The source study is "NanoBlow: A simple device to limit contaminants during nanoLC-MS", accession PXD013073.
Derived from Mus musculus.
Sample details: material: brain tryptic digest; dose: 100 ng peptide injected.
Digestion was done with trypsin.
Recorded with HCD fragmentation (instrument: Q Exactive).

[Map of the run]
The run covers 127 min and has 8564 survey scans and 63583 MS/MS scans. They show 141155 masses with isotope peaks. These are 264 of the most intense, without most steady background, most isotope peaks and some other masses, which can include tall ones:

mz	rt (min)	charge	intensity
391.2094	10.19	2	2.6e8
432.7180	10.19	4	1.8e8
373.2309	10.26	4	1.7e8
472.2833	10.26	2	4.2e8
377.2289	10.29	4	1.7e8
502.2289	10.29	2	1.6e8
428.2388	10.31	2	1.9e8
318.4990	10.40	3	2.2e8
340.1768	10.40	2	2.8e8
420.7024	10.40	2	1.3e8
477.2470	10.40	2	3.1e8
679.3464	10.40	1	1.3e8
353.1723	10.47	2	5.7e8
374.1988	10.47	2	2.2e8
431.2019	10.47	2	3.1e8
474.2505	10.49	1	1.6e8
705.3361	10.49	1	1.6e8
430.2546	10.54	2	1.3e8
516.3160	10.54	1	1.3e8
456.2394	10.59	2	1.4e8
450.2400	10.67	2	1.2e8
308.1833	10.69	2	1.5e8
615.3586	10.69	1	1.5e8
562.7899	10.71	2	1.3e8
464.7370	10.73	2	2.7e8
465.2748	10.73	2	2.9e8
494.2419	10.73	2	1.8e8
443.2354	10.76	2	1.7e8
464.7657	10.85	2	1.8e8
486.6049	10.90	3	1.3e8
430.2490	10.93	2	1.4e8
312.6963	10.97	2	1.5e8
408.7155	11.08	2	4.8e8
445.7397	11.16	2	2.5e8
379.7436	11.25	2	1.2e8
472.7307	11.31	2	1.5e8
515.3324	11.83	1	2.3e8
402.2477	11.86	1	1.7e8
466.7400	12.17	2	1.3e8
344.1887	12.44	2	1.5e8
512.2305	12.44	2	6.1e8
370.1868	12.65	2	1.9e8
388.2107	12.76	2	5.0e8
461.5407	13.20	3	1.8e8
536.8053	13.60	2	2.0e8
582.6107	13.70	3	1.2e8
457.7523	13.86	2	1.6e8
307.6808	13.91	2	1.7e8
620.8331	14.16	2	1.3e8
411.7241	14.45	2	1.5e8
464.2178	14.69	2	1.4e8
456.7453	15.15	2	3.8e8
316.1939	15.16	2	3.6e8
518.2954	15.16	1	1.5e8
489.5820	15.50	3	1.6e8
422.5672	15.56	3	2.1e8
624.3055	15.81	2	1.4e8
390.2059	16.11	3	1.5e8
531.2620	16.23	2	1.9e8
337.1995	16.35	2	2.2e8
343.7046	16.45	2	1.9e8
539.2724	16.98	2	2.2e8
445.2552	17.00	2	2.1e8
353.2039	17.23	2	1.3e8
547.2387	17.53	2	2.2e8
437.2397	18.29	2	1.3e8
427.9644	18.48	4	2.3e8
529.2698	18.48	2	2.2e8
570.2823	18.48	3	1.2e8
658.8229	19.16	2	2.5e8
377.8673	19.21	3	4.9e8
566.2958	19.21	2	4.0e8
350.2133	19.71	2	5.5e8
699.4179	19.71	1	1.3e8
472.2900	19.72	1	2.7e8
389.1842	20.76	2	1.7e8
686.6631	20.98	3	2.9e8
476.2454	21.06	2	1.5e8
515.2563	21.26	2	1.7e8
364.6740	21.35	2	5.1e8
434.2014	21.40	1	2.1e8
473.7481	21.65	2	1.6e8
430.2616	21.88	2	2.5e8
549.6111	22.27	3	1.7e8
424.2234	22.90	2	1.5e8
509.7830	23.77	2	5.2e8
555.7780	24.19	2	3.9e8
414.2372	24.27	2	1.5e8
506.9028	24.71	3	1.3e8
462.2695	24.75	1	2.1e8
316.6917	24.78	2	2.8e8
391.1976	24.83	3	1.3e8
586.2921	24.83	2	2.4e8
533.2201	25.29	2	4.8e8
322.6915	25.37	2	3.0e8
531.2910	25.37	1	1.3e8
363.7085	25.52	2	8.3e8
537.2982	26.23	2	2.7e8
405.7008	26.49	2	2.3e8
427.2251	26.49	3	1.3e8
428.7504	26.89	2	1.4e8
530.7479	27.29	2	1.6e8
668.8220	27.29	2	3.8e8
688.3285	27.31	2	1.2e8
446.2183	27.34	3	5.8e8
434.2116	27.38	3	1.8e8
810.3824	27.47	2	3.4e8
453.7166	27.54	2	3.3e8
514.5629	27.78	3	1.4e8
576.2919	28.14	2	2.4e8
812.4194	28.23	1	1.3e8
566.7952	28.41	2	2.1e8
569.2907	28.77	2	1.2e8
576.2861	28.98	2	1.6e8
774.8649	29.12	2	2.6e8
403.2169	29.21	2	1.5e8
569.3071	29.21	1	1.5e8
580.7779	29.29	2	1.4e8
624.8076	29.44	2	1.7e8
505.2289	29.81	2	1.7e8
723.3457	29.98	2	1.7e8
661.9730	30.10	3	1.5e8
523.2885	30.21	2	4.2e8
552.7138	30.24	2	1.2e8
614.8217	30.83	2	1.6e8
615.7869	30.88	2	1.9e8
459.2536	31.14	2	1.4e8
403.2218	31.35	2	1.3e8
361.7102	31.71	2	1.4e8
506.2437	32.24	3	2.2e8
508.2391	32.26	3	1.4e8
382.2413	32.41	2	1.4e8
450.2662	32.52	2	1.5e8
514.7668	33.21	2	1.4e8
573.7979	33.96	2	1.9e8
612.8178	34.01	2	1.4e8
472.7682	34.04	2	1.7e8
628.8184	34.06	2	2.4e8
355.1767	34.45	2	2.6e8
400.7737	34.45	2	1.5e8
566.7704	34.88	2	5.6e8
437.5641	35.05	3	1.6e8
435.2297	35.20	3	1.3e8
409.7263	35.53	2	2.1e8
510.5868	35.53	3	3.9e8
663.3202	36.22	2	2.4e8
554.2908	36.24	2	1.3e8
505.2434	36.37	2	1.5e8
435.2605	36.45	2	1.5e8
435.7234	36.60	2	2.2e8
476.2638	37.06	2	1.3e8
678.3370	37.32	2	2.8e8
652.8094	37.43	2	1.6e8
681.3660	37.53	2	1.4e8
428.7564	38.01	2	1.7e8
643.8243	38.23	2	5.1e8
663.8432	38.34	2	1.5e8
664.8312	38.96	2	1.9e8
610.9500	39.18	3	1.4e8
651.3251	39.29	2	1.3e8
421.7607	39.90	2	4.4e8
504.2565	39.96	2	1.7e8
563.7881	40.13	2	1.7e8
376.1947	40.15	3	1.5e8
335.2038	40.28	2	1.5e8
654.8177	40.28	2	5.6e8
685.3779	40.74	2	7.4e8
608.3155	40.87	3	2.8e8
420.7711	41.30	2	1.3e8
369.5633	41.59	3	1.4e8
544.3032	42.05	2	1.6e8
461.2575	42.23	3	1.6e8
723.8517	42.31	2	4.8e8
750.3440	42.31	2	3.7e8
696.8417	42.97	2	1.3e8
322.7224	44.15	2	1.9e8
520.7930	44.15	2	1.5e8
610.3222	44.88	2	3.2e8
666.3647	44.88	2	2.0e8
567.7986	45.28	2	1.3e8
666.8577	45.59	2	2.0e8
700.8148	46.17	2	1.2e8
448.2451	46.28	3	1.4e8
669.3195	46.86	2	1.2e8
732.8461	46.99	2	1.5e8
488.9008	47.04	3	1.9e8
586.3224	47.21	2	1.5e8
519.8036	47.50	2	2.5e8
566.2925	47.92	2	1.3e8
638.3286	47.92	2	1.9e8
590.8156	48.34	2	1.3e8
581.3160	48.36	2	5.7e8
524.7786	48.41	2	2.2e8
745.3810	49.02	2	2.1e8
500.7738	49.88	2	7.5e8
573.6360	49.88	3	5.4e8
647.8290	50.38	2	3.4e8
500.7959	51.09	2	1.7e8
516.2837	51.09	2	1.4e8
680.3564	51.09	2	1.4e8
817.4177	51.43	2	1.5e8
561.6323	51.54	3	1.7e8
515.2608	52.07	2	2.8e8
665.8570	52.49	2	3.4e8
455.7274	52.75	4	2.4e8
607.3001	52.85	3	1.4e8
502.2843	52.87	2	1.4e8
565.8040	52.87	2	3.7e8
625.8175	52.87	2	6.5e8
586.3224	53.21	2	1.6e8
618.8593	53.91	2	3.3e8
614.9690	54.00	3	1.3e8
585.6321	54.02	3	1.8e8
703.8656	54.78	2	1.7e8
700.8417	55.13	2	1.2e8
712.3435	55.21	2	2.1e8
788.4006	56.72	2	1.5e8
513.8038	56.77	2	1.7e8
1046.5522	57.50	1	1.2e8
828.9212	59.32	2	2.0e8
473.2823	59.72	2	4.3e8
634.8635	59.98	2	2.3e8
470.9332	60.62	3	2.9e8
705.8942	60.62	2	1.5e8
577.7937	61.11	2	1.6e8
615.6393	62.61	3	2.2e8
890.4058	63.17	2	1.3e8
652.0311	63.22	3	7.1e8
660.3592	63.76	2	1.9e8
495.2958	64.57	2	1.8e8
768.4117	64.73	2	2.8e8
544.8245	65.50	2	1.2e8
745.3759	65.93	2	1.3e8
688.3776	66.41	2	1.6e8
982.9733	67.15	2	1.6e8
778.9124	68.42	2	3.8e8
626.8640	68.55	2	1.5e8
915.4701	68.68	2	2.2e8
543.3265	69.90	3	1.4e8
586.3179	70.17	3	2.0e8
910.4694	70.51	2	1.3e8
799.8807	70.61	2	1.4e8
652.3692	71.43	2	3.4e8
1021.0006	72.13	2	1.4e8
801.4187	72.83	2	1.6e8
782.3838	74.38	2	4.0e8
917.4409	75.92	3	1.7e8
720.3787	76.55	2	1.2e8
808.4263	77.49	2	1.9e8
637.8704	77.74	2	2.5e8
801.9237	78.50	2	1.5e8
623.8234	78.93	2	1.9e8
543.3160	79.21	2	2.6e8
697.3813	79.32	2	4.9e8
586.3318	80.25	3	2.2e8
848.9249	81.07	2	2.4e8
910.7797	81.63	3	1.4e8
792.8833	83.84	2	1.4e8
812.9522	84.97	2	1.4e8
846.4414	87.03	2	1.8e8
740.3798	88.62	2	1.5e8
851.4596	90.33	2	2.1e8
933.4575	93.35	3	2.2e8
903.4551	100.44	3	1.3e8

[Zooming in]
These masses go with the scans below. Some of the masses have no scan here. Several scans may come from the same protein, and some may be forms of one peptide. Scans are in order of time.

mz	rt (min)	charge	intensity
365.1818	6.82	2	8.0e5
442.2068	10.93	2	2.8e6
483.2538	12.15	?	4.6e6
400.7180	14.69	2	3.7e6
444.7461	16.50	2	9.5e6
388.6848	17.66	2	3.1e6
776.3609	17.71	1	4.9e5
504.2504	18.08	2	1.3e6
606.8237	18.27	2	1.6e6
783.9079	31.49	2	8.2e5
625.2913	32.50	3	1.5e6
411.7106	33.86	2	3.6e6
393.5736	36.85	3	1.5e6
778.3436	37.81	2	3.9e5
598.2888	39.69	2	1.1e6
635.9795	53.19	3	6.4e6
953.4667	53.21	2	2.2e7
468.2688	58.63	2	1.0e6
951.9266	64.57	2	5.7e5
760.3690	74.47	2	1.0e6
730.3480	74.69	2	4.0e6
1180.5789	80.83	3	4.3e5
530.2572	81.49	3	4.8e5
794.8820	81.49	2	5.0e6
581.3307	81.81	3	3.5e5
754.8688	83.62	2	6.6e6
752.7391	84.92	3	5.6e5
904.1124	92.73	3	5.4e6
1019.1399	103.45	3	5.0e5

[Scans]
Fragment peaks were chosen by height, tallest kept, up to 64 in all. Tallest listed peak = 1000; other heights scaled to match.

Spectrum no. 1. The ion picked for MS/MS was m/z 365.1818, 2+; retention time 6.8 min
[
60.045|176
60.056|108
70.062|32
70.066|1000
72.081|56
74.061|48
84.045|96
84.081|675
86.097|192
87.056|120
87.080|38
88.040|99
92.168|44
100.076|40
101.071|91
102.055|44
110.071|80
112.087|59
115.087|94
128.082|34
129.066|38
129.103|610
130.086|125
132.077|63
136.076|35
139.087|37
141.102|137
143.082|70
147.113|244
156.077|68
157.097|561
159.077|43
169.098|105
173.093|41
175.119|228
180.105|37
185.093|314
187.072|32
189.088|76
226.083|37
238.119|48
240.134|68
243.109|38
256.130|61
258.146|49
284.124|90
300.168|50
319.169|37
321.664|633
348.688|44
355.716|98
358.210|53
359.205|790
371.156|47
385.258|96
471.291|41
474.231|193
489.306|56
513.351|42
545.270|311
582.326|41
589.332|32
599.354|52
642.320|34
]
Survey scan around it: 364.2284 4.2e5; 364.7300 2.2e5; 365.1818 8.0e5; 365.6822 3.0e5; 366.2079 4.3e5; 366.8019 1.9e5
Candidates, best first:
  SPADPSR, probability 0.98
Protein: Gamma-enolase (Eno2, P17183)
Peak annotations:
a1 60.045
Imm-P 70.066
Imm-D 88.040
Imm-R-NH3 112.087
internal-PA-CO 141.102
a2 157.097
internal-AD-CO 159.077
internal-PA 169.098
y1 175.119
b2 185.093
internal-AD 187.072
b3-H2O 238.119
b3 256.130
internal-PAD 284.124
y6^2 321.664
y3 359.205
b4 371.156
y4 474.231
y5 545.270
y6 642.320

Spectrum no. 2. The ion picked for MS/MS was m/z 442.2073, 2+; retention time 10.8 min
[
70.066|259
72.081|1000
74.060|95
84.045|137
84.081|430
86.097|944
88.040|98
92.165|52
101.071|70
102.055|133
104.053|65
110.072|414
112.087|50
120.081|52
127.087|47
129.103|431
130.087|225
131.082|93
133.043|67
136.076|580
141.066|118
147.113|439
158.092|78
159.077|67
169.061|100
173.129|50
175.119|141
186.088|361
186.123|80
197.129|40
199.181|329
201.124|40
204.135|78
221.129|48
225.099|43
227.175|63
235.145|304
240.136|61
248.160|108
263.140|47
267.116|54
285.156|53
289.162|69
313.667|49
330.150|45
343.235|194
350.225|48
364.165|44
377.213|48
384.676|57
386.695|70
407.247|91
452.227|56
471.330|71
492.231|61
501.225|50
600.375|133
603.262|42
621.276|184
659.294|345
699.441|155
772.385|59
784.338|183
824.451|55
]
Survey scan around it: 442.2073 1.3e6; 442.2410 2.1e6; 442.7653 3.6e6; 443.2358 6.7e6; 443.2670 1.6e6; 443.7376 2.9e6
Candidates, best first:
  VYEDETK, probability 0.99
Protein: Paralemmin-1 (Palm, Q9Z0P4)
Peak annotations:
Imm-V 72.081
Imm-T 74.060
Imm-E-H2O 84.045
Imm-K-NH3 84.081
Imm-D 88.040
Imm-E 102.055
y1-H2O 129.103
y1-NH3 130.087
Imm-Y 136.076
y1 147.113
a2 235.145
y2 248.160
b2 263.140
y4 492.231
y5-H2O 603.262
y5 621.276
y6 784.338

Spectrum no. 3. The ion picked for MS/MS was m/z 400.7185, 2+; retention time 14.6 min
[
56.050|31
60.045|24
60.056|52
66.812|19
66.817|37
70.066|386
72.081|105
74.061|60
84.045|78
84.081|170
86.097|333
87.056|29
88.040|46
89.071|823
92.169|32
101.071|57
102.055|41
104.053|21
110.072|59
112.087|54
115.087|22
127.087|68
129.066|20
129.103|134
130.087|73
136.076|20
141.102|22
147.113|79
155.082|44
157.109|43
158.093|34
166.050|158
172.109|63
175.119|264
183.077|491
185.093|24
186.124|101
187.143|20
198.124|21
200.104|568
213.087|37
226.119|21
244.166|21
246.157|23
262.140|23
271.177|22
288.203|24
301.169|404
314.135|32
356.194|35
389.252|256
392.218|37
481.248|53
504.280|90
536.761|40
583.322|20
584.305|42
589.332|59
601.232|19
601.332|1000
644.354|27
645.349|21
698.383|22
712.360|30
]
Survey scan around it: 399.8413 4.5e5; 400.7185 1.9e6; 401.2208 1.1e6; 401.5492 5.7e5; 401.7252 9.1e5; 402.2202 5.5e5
Candidates, best first:
  AQPDTLR, probability 0.98
Protein: Rho-related GTP-binding protein RhoG (Rhog, P84096)
Peak annotations:
Imm-P 70.066
Imm-T 74.061
Imm-Q-NH3 84.045
Imm-L/I 86.097
Imm-D 88.040
Imm-Q 101.071
Imm-R-NH3 112.087
y1-H2O 157.109
y1-NH3 158.093
a2 172.109
y1 175.119
b2-NH3 183.077
internal-PD-CO 185.093
internal-QP-CO 198.124
b2 200.104
internal-PD 213.087
internal-QP 226.119
y2-NH3 271.177
y2 288.203
y5^2 301.169
internal-PDT 314.135
y6-H2O^2 356.194
y3 389.252
y4 504.280
y5-H2O 583.322
y5-NH3 584.305
y5 601.332
y6-NH3 712.360

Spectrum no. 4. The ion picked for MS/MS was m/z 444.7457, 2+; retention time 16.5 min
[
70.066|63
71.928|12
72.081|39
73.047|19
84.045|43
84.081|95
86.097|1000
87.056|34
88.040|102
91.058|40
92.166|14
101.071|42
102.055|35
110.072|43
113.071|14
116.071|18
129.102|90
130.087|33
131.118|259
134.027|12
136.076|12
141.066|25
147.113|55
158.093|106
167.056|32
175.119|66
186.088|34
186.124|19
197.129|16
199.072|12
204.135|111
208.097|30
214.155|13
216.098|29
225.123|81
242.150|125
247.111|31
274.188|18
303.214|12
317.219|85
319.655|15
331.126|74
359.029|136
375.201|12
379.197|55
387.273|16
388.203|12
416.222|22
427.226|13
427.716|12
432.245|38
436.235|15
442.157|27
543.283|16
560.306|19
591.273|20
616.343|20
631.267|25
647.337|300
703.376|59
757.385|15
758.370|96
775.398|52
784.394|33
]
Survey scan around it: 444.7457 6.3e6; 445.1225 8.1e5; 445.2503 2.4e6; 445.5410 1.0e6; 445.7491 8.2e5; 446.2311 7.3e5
Candidates, best first:
  LQSQDLGK, probability 0.99
Protein: Spectrin beta chain (Sptbn2, Q68FG2)
Peak annotations:
Imm-Q-NH3 84.045
Imm-K-NH3 84.081
Imm-L/I 86.097
Imm-D 88.040
Imm-Q 101.071
y1-H2O 129.102
y1-NH3 130.087
y1 147.113
y2-H2O 186.124
y2 204.135
a2 214.155
internal-QS 216.098
b2-NH3 225.123
b2 242.150
y3 317.219
internal-SQD 331.126
y7-H2O^2 379.197
y7^2 388.203
y4 432.245
precursor-NH3^2 436.235
y5-NH3 543.283
y5 560.306
y6 647.337
y7-H2O 757.385
y7-NH3 758.370
y7 775.398

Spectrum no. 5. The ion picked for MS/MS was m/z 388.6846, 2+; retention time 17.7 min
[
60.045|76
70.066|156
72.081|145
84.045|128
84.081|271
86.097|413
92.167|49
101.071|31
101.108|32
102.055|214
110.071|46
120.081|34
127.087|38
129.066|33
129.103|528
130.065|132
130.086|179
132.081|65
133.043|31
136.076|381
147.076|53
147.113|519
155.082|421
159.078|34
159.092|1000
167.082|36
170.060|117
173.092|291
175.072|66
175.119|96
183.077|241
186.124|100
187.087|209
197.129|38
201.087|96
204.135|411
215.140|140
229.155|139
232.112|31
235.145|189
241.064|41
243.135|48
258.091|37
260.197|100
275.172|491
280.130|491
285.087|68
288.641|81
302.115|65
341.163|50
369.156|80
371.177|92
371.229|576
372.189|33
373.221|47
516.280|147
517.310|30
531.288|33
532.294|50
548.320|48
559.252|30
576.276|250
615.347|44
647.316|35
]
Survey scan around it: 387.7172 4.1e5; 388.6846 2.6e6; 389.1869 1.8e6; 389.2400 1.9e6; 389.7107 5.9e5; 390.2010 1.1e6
Candidates, best first:
  EAWDAGK, probability 0.99
Protein: Acetyl-CoA acetyltransferase, mitochondrial (Acat1, Q8QZT1)
Peak annotations:
Imm-E-H2O 84.045
Imm-K-NH3 84.081
internal-AG-CO 101.071
Imm-K 101.108
a1 102.055
internal-AG 129.066
y1-H2O 129.103
y1-NH3 130.086
y1 147.113
Imm-W 159.092
a2 173.092
b2-H2O 183.077
y2-H2O 186.124
y4-NH3^2 187.087
b2 201.087
y2 204.135
y3 275.172
y5-NH3^2 280.130
y5^2 288.641
internal-WD 302.115
b3-H2O 369.156
y4-H2O 372.189
y5-NH3 559.252
y5 576.276
y6 647.316

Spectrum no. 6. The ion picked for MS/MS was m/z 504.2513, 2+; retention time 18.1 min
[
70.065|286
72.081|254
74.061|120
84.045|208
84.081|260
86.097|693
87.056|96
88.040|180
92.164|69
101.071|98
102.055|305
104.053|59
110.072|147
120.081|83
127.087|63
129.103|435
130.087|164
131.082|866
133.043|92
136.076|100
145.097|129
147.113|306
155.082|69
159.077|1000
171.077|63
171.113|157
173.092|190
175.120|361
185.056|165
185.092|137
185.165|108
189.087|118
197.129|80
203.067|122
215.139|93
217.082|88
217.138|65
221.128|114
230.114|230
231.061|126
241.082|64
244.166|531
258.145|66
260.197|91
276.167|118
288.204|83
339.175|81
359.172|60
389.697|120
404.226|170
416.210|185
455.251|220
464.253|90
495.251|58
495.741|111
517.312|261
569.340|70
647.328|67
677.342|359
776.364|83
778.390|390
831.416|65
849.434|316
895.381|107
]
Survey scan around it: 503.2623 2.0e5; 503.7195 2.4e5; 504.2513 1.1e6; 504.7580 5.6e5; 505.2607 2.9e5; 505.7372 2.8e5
Candidates, best first:
  SAATC[Carbamidomethyl]LQTR, probability 0.99
Protein: [Pyruvate dehydrogenase [acetyl-transferring]]-phosphatase 1, mitochondrial (Pdp1, Q3UV70)
Peak annotations:
Imm-T 74.061
Imm-Q-NH3 84.045
Imm-L/I 86.097
Imm-Q 101.071
a2 131.082
Imm-C(cam) 133.043
internal-AT-CO 145.097
internal-AT-H2O 155.082
b2 159.077
internal-AT 173.092
y1 175.120
b3 230.114
y2 276.167
y5^2 339.175
y6^2 389.697
y3 404.226
y7-H2O^2 416.210
precursor-H2O^2 495.251
precursor-NH3^2 495.741
y4 517.312
y5 677.342
y6 778.390
y7-H2O 831.416
y7 849.434

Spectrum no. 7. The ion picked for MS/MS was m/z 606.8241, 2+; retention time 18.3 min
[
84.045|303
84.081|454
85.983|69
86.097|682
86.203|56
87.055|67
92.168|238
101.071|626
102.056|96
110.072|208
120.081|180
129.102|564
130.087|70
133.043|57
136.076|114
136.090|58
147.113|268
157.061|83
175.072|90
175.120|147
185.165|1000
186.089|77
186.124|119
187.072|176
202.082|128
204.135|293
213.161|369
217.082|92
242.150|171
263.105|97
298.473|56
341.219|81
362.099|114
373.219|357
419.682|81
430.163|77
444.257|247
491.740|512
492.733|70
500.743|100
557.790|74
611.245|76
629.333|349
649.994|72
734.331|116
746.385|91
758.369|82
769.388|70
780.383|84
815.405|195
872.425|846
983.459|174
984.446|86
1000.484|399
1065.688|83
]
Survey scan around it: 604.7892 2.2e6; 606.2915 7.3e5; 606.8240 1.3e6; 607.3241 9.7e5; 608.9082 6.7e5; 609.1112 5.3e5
Candidates, best first:
  VIQGGEGQAPTR, probability 0.99
Protein: Acetyl-CoA acetyltransferase, mitochondrial (Acat1, Q8QZT1)
Peak annotations:
Imm-E-H2O 84.045
Imm-L/I 86.097
Imm-Q 101.071
Imm-E 102.056
y1 175.120
a2 185.165
internal-QG 186.089
internal-GE 187.072
b2 213.161
internal-IQ 242.150
b3 341.219
y3 373.219
y4 444.257
y10-H2O^2 491.740
y10^2 500.743
y6 629.333
y7 758.369
b8 769.388
y8 815.405
y9 872.425
y10-NH3 983.459
y10 1000.484

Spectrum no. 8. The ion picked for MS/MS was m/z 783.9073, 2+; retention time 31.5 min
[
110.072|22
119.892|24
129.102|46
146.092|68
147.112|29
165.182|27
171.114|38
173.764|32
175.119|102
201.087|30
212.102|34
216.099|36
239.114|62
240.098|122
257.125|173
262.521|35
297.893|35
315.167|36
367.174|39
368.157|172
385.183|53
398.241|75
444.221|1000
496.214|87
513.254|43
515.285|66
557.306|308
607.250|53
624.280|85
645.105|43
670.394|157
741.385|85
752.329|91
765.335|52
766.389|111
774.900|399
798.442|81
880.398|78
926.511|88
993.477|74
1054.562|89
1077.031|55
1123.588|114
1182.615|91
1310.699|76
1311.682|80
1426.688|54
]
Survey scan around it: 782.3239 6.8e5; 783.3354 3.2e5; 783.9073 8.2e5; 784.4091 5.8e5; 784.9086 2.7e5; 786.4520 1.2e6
Candidates, best first:
  QQQQQQQILPGDR, probability 0.99
Protein: Misshapen-like kinase 1 (Mink1, Q9JM52)
Peak annotations:
y1 175.119
b2-H2O 239.114
b2-NH3 240.098
b2 257.125
b3-H2O 367.174
b3-NH3 368.157
b3 385.183
y4 444.221
b4-NH3 496.214
y5 557.306
b5-NH3 624.280
y6 670.394
b6-NH3 752.329
precursor-H2O^2 774.900
y7 798.442
b7-NH3 880.398
y8 926.511
b8-NH3 993.477
y9 1054.562
b9 1123.588
y10 1182.615
y11 1310.699

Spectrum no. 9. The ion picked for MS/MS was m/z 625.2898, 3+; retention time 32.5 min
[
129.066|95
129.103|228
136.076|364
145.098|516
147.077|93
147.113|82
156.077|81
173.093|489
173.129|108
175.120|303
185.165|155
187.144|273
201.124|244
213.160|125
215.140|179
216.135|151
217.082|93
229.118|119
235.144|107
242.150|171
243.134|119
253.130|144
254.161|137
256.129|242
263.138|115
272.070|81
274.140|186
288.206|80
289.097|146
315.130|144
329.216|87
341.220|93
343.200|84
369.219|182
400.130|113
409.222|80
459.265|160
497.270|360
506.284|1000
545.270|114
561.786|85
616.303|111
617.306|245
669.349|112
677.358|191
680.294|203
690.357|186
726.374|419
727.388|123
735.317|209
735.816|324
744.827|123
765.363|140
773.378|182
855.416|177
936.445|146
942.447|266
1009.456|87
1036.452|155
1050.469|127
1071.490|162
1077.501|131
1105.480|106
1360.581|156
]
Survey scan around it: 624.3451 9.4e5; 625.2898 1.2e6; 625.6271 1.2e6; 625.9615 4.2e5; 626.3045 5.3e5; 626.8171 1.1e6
Candidates, best first:
  TATLQC[Carbamidomethyl]QESEGYPRPH, probability 0.99
Protein: Junctional adhesion molecule C (Jam3, Q9D8B7)
Peak annotations:
Imm-Y 136.076
a2 145.098
y1 156.077
b2 173.093
internal-TL-CO 187.144
internal-TL 215.140
internal-ES 217.082
internal-LQ 242.150
y2 253.130
internal-PR 254.161
b3-H2O 256.129
b3 274.140
internal-QC[Carbamidomethyl] 289.097
internal-TLQ 343.200
b5-H2O 497.270
y4 506.284
y5 669.349
y11^2 680.294
y6 726.374
y12-H2O^2 735.317
y12-NH3^2 735.816
y7 855.416
y8 942.447
y9 1071.490

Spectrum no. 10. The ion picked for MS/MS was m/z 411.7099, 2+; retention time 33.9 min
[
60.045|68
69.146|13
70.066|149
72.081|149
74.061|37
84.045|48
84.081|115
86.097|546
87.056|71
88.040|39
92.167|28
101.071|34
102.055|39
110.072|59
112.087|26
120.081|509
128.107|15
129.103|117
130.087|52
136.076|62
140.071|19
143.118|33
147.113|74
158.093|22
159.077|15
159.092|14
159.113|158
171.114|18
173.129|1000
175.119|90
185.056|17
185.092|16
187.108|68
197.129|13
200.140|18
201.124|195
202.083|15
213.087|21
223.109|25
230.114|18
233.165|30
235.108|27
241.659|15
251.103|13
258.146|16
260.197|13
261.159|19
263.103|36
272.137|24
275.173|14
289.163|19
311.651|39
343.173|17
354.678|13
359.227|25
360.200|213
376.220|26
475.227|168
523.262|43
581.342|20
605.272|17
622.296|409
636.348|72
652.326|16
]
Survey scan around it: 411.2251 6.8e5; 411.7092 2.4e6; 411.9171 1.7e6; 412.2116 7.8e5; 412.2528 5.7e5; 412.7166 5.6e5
Candidates, best first:
  SLFDANR, probability 0.99
Protein: Spectrin beta chain (Sptbn2, Q68FG2)
Peak annotations:
a1 60.045
Imm-L/I 86.097
Imm-N 87.056
Imm-D 88.040
Imm-R-NH3 112.087
Imm-F 120.081
y1-NH3 158.093
a2 173.129
y1 175.119
b2 201.124
internal-LF-CO 233.165
internal-FD-CO 235.108
internal-LF 261.159
internal-FD 263.103
y2-NH3 272.137
y2 289.163
y5^2 311.651
y3-NH3 343.173
y3 360.200
y4 475.227
y5-NH3 605.272
y5 622.296

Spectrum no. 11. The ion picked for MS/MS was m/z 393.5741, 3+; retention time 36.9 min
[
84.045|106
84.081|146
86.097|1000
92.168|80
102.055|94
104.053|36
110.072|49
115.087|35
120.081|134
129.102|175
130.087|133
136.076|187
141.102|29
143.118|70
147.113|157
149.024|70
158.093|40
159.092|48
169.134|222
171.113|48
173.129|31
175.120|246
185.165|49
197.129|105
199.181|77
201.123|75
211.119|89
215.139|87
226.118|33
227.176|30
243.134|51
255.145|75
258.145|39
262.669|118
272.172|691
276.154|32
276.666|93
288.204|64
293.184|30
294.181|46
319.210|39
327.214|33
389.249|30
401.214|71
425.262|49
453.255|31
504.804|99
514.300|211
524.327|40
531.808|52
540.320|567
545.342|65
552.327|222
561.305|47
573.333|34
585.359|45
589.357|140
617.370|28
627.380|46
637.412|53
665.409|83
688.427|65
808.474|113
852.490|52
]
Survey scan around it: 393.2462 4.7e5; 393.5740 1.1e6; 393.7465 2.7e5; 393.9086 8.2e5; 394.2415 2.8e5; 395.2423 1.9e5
Candidates, best first:
  VARPQILEPR, probability 0.99
Protein: Septin-4 (Septin4, P28661)
Peak annotations:
Imm-E-H2O 84.045
Imm-L/I 86.097
Imm-E 102.055
a2 143.118
y1-NH3 158.093
b2 171.113
y1 175.120
internal-IL-CO 199.181
internal-LE-CO 215.139
internal-PQ 226.118
internal-IL 227.176
internal-LE 243.134
y2-NH3 255.145
y2 272.172
b5^2 276.666
b3 327.214
y3 401.214
internal-ARPQ 453.255
y8^2 504.804
y4 514.300
a5 524.327
y9-NH3^2 531.808
y9^2 540.320
b5 552.327
y5 627.380
a6 637.412
b6 665.409
y7 852.490

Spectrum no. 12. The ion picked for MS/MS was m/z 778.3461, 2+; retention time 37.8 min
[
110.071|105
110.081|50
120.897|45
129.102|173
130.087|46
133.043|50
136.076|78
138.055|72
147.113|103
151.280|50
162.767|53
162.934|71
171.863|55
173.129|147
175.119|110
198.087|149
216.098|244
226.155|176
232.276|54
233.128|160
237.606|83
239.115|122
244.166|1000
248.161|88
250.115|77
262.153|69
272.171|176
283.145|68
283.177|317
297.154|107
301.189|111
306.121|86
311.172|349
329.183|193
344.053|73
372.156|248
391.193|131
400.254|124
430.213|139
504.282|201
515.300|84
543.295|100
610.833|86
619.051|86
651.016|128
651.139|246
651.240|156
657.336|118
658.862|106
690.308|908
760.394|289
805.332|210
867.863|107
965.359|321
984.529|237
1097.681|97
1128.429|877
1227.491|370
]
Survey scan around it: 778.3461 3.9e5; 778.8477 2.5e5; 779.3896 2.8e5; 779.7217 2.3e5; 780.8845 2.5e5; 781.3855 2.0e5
Candidates, best first:
  GASIVYC[Carbamidomethyl]DPSDESR, probability 0.99
Protein: Serine racemase (Srr, Q9QZX7)
Peak annotations:
Imm-C(cam) 133.043
Imm-Y 136.076
y1 175.119
b3-H2O 198.087
b3 216.098
y2 262.153
a4 301.189
b4-H2O 311.172
b4 329.183
y3 391.193
y6 690.308
y7 805.332
y8 965.359
y9 1128.429
y10 1227.491

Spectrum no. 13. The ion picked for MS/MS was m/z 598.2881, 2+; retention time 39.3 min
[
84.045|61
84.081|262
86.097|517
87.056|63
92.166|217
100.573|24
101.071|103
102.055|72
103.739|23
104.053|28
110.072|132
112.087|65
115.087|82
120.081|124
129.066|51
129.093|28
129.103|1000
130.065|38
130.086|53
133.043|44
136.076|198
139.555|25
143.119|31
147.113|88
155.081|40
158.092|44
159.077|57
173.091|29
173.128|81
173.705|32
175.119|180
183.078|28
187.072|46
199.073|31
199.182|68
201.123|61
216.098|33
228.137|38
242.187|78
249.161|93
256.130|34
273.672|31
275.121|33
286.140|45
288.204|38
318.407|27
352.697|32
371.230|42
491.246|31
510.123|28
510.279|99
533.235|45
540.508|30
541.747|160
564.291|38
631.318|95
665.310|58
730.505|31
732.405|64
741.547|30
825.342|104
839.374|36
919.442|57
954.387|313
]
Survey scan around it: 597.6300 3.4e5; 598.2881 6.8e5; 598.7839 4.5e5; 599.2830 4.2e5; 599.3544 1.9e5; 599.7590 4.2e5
Candidates, best first:
  LKEC[Carbamidomethyl]MDMLR, probability 0.99
Protein: Glutaminase kidney isoform, mitochondrial (Gls, D3Z7P3)
Peak annotations:
Imm-E-H2O 84.045
Imm-K-NH3 84.081
Imm-L/I 86.097
Imm-E 102.055
Imm-M 104.053
Imm-R-NH3 112.087
Imm-C(cam) 133.043
y1-NH3 158.092
y1 175.119
b2 242.187
y2 288.204
b3 371.230
y8-NH3^2 533.235
y8^2 541.747
y5 665.310
y6 825.342
y7 954.387

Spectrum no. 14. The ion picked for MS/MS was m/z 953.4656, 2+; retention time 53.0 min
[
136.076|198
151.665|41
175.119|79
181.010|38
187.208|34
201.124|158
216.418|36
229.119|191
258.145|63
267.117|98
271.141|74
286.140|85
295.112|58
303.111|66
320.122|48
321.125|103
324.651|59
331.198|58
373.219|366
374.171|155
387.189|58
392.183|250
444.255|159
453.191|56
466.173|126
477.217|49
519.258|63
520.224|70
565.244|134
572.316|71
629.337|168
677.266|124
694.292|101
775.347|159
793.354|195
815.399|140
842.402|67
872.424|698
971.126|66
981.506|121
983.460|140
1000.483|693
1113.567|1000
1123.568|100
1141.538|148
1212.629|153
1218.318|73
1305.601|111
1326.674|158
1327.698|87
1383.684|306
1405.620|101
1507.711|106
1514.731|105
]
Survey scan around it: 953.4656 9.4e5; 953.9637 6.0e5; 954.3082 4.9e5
Compared with scan 7, the neutral mass is about 693.28 Da heavier. Recurring here: scan 7's y1, y3, y4, y6, y8, y9 and y10.
Candidates, best first:
  EVYMGNVIQGGEGQAPTR, probability 0.99
Protein: Acetyl-CoA acetyltransferase, mitochondrial (Acat1, Q8QZT1)
Peak annotations:
Imm-Y 136.076
y1 175.119
a2 201.124
b2 229.119
internal-YM-CO 267.117
internal-GNV 271.141
internal-YM 295.112
internal-MGN 303.111
y3 373.219
b3-H2O 374.171
b3 392.183
y4 444.255
internal-YMGN 466.173
y5 572.316
y6 629.337
b6-NH3 677.266
b6 694.292
b7-H2O 775.347
b7 793.354
y8 815.399
y9 872.424
y10-NH3 983.460
y10 1000.483
y11 1113.567
y12 1212.629
y13 1326.674
y14 1383.684
y15 1514.731

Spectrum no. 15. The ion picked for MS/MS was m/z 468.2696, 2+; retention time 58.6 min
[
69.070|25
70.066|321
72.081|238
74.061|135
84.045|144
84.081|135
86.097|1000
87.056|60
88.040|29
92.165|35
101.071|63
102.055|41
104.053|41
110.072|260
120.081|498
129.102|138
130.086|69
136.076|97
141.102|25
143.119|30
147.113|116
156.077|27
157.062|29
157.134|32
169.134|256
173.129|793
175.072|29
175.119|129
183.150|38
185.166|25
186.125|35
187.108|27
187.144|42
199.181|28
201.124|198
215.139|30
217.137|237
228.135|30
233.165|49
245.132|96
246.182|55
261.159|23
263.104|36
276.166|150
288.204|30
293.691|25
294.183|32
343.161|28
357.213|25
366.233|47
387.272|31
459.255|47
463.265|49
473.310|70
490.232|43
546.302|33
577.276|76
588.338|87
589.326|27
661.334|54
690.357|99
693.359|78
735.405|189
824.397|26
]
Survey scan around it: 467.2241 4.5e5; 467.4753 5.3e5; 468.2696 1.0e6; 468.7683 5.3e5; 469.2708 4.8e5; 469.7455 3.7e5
Candidates, best first:
  SLFDGKLR, probability 0.95
Protein: Matrix metallopeptidase 27 (Mmp27, D3YV89)
Peak annotations:
Imm-K-NH3 84.081
Imm-L/I 86.097
Imm-D 88.040
Imm-F 120.081
a2 173.129
y1 175.119
internal-GK 186.125
b2 201.124
internal-LF-CO 233.165
internal-LF 261.159
y2 288.204
precursor-H2O^2 459.255
y4 473.310
y5 588.338
y6 735.405

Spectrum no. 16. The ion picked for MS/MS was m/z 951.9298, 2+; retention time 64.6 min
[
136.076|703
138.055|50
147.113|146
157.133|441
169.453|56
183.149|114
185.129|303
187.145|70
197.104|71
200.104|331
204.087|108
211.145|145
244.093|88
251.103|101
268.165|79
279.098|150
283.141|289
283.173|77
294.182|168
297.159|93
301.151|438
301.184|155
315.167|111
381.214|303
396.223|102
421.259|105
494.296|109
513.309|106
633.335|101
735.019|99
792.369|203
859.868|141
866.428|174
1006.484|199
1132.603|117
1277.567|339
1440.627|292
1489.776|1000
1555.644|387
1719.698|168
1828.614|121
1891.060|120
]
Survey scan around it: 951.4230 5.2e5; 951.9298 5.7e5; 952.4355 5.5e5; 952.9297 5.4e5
Candidates, best first:
  ALYDYD[Dehydrated]GQEQDELSFK, probability 0.80
  ALYDYDGQE[Dehydrated]QDELSFK, probability 0.05
  other, probability 0.15
The peaks do not settle the modification site.
Protein: Protein kinase C and casein kinase substrate in neurons protein 1 (Pacsin1, Q61644)
Peak annotations under the best match:
Imm-Y 136.076
y1 147.113
a2 157.133
b2 185.129
internal-QD 244.093
internal-YD-CO 251.103
internal-YD 279.098
y2 294.182
y3 381.214
y4 494.296
y14^2 859.868
y7 866.428
y11 1277.567
y12 1440.627

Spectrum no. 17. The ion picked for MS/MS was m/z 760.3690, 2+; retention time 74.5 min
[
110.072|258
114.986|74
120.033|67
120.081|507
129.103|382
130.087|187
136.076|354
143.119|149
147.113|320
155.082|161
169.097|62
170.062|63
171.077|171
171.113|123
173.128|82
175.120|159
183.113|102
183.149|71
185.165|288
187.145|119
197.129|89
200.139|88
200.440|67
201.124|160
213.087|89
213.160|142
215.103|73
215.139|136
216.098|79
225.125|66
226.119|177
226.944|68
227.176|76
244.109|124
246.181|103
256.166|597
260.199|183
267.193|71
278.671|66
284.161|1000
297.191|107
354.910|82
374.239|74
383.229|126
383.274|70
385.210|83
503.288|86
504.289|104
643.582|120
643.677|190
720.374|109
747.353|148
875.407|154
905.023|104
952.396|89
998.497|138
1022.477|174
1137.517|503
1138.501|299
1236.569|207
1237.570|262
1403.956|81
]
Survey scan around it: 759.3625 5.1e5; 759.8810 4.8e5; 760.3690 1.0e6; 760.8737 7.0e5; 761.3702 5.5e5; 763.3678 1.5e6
Candidates, best first:
  [Acetyl]-AGLVDFQDEEQVK, probability 0.99
Protein: Cytochrome c oxidase assembly factor 7 (Coa7, Q921H9)
Peak annotations:
Imm-F 120.081
y1-H2O 129.103
y1-NH3 130.087
internal-GL-CO 143.119
y1 147.113
b2 171.077
internal-GL 171.113
internal-LV-CO 185.165
internal-LV 213.160
internal-VD 215.103
y2 246.181
a3 256.166
b3 284.161
y3 374.239
b4 383.229
internal-GLVD 385.210
y4 503.288
y6 747.353
y7 875.407
y8 1022.477
y9 1137.517
y10 1236.569
y10 13C 1237.570

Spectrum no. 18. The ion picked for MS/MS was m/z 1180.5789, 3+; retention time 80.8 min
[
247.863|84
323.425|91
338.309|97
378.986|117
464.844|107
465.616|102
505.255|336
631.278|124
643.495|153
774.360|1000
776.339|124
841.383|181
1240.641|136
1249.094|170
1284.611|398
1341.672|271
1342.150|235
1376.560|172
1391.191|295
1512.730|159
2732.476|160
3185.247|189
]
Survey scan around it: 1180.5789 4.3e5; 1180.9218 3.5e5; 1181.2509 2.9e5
Candidates, best first: no confident match

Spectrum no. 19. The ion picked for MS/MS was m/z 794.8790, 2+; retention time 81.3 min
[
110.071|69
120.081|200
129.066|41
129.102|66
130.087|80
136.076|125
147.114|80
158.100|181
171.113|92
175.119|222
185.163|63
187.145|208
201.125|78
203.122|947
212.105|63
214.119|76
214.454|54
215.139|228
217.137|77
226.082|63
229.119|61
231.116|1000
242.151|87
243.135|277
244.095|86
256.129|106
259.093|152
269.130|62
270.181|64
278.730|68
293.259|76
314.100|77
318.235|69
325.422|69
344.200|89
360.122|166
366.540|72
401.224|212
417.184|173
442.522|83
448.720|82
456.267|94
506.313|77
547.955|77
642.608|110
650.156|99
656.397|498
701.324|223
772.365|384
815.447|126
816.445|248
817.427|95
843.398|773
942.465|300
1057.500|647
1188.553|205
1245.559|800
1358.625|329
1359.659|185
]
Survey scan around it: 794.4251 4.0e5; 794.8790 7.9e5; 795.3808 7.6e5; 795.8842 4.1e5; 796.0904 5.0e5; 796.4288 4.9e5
Candidates, best first:
  MVIGMDVAASEFYR, probability 0.99
Protein: Gamma-enolase (Eno2, P17183)
Peak annotations:
Imm-F 120.081
Imm-Y 136.076
internal-IG 171.113
y1 175.119
a2 203.122
b2 231.116
internal-VAA 242.151
internal-VIG 270.181
b3 344.200
b4 401.224
internal-IGMD 417.184
y5 701.324
y6 772.365
y7 843.398
y8 942.465
y9 1057.500
y10 1188.553
y11 1245.559
y12 1358.625

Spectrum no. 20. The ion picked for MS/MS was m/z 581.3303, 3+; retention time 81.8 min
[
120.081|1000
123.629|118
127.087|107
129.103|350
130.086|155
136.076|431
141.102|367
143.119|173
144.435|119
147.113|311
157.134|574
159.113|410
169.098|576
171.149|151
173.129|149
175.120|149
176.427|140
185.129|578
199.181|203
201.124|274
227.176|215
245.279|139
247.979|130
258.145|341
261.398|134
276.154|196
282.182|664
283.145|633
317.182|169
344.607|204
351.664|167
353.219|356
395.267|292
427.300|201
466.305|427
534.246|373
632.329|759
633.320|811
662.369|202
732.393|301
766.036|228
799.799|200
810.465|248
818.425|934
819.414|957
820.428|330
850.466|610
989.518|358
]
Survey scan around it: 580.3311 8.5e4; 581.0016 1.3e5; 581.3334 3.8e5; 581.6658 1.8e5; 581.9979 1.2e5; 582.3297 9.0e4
Candidates, best first:
  IAPALISSGISVVEQ[Deamidated]EK, probability 0.98
Protein: Gamma-enolase (Eno2, P17183)
Peak annotations:
y1-H2O 129.103
y1-NH3 130.086
y1 147.113
a2 157.134
b2 185.129
y2-H2O 258.145
y2 276.154
b3 282.182
b4 353.219
internal-PALI 395.267
b5 466.305
y4 534.246
y5 633.320
b9 810.465
y7 819.414
y9 989.518

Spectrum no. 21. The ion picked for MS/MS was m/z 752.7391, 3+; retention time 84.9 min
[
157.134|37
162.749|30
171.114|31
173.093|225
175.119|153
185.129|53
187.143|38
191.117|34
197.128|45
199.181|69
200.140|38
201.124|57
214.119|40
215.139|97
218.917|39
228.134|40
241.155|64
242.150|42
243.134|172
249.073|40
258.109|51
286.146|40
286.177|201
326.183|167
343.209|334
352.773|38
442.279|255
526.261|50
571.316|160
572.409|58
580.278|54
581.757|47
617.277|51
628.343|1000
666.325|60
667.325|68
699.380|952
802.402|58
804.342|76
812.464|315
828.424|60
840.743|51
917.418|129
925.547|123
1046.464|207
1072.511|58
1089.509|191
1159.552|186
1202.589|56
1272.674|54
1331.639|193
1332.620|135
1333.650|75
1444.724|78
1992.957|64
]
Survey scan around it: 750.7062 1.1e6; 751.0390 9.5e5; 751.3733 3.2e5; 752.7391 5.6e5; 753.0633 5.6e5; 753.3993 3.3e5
Candidates, best first:
  TALPTSGSSTGELELLAGEVPAR, probability 0.99
Protein: Epsin-1 (Epn1, Q80VP1)
Peak annotations:
internal-AL-CO 157.134
b2 173.093
y1 175.119
internal-AL 185.129
internal-VP 197.128
internal-EL-CO 215.139
internal-LAG 242.150
internal-EL 243.134
internal-AGE 258.109
b3 286.177
y3-NH3 326.183
y3 343.209
y4 442.279
b6 571.316
y6 628.343
y7 699.380
b9 802.402
y8 812.464
y9 925.547
b12 1089.509
b13 1202.589
b14 1331.639
b15 1444.724

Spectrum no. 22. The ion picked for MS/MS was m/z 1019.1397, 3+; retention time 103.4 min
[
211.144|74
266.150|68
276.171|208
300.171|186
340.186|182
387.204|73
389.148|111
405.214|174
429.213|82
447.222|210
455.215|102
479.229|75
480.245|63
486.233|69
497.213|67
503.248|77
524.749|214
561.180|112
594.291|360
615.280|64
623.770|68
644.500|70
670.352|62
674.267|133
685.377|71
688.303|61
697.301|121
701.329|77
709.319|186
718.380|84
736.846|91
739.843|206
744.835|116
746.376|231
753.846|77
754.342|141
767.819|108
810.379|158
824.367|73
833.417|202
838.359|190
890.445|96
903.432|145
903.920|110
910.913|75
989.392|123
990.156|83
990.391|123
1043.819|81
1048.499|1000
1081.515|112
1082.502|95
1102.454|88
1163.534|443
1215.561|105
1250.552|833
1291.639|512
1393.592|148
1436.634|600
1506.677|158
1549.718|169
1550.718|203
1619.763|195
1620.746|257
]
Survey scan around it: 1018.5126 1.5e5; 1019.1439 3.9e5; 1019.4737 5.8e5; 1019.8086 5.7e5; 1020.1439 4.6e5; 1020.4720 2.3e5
Candidates, best first:
  FKEPPAYGPMC[Carbamidomethyl]DILWSDPLEDFGNEK, probability 0.99
Protein: Protein phosphatase 3 catalytic subunit alpha (Ppp3ca, P63328)
Peak annotations:
internal-PL 211.144
internal-PPA 266.150
b2 276.171
internal-LW 300.171
internal-PLE 340.186
b3-H2O 387.204
internal-C[Carbamidomethyl]DI 389.148
b3 405.214
y4-H2O 429.213
y4 447.222
internal-DPLE 455.215
internal-PPAYG 486.233
y9^2 524.749
y5 594.291
b6 670.352
b12-H2O^2 688.303
b12^2 697.301
y6 709.319
b13-H2O^2 744.835
b13^2 753.846
b14^2 810.379
b7 833.417
y7 838.359
b8 890.445
b15^2 903.432
y9 1048.499
y10 1163.534
y11 1250.552
b12 1393.592
y12 1436.634
b13 1506.677
y13 1549.718
y13 13C 1550.718
b14 1619.763

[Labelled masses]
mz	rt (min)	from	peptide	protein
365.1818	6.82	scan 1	SPADPSR	Eno2
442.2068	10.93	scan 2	VYEDETK	Palm
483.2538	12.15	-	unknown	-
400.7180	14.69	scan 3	AQPDTLR	Rhog
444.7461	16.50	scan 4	LQSQDLGK	Sptbn2
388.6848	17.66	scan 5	EAWDAGK	Acat1
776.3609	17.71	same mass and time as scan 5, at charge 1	EAWDAGK	Acat1
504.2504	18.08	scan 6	SAATC[Carbamidomethyl]LQTR	Pdp1
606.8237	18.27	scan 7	VIQGGEGQAPTR	Acat1
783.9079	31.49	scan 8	QQQQQQQILPGDR	Mink1
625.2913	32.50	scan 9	TATLQC[Carbamidomethyl]QESEGYPRPH	Jam3
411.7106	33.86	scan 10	SLFDANR	Sptbn2
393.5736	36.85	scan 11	VARPQILEPR	Septin4
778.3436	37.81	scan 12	GASIVYC[Carbamidomethyl]DPSDESR	Srr
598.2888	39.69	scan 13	LKEC[Carbamidomethyl]MDMLR	Gls
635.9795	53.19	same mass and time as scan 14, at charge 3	EVYMGNVIQGGEGQAPTR	Acat1
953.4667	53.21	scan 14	EVYMGNVIQGGEGQAPTR	Acat1
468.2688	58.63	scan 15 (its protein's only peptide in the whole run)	SLFDGKLR	Mmp27 (rests on one peptide)
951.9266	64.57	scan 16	ALYDYD[Dehydrated]GQEQDELSFK (site uncertain)	Pacsin1
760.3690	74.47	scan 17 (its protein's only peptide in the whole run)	[Acetyl]-AGLVDFQDEEQVK	Coa7 (rests on one peptide)
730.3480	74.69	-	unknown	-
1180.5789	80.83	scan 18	unknown	-
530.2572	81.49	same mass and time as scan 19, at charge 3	MVIGMDVAASEFYR	Eno2
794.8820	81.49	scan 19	MVIGMDVAASEFYR	Eno2
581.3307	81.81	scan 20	IAPALISSGISVVEQ[Deamidated]EK	Eno2
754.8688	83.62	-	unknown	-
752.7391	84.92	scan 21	TALPTSGSSTGELELLAGEVPAR	Epn1
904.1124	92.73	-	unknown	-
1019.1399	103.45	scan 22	FKEPPAYGPMC[Carbamidomethyl]DILWSDPLEDFGNEK	Ppp3ca

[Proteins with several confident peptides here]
- Scans 1, 19 and 20: 3 peptides of Gamma-enolase (Eno2, P17183). These scans cover residues 73-89, 240-253 and 263-269 of its 434 residues.
- Scans 4 and 10: 2 peptides of Spectrin beta chain (Sptbn2, Q68FG2). These scans cover residues 554-561 and 1378-1384 of its 2388 residues.
- Scans 5, 7 and 14: 3 peptides of Acetyl-CoA acetyltransferase, mitochondrial (Acat1, Q8QZT1). These scans cover residues 85-102 and 221-227 of its 424 residues.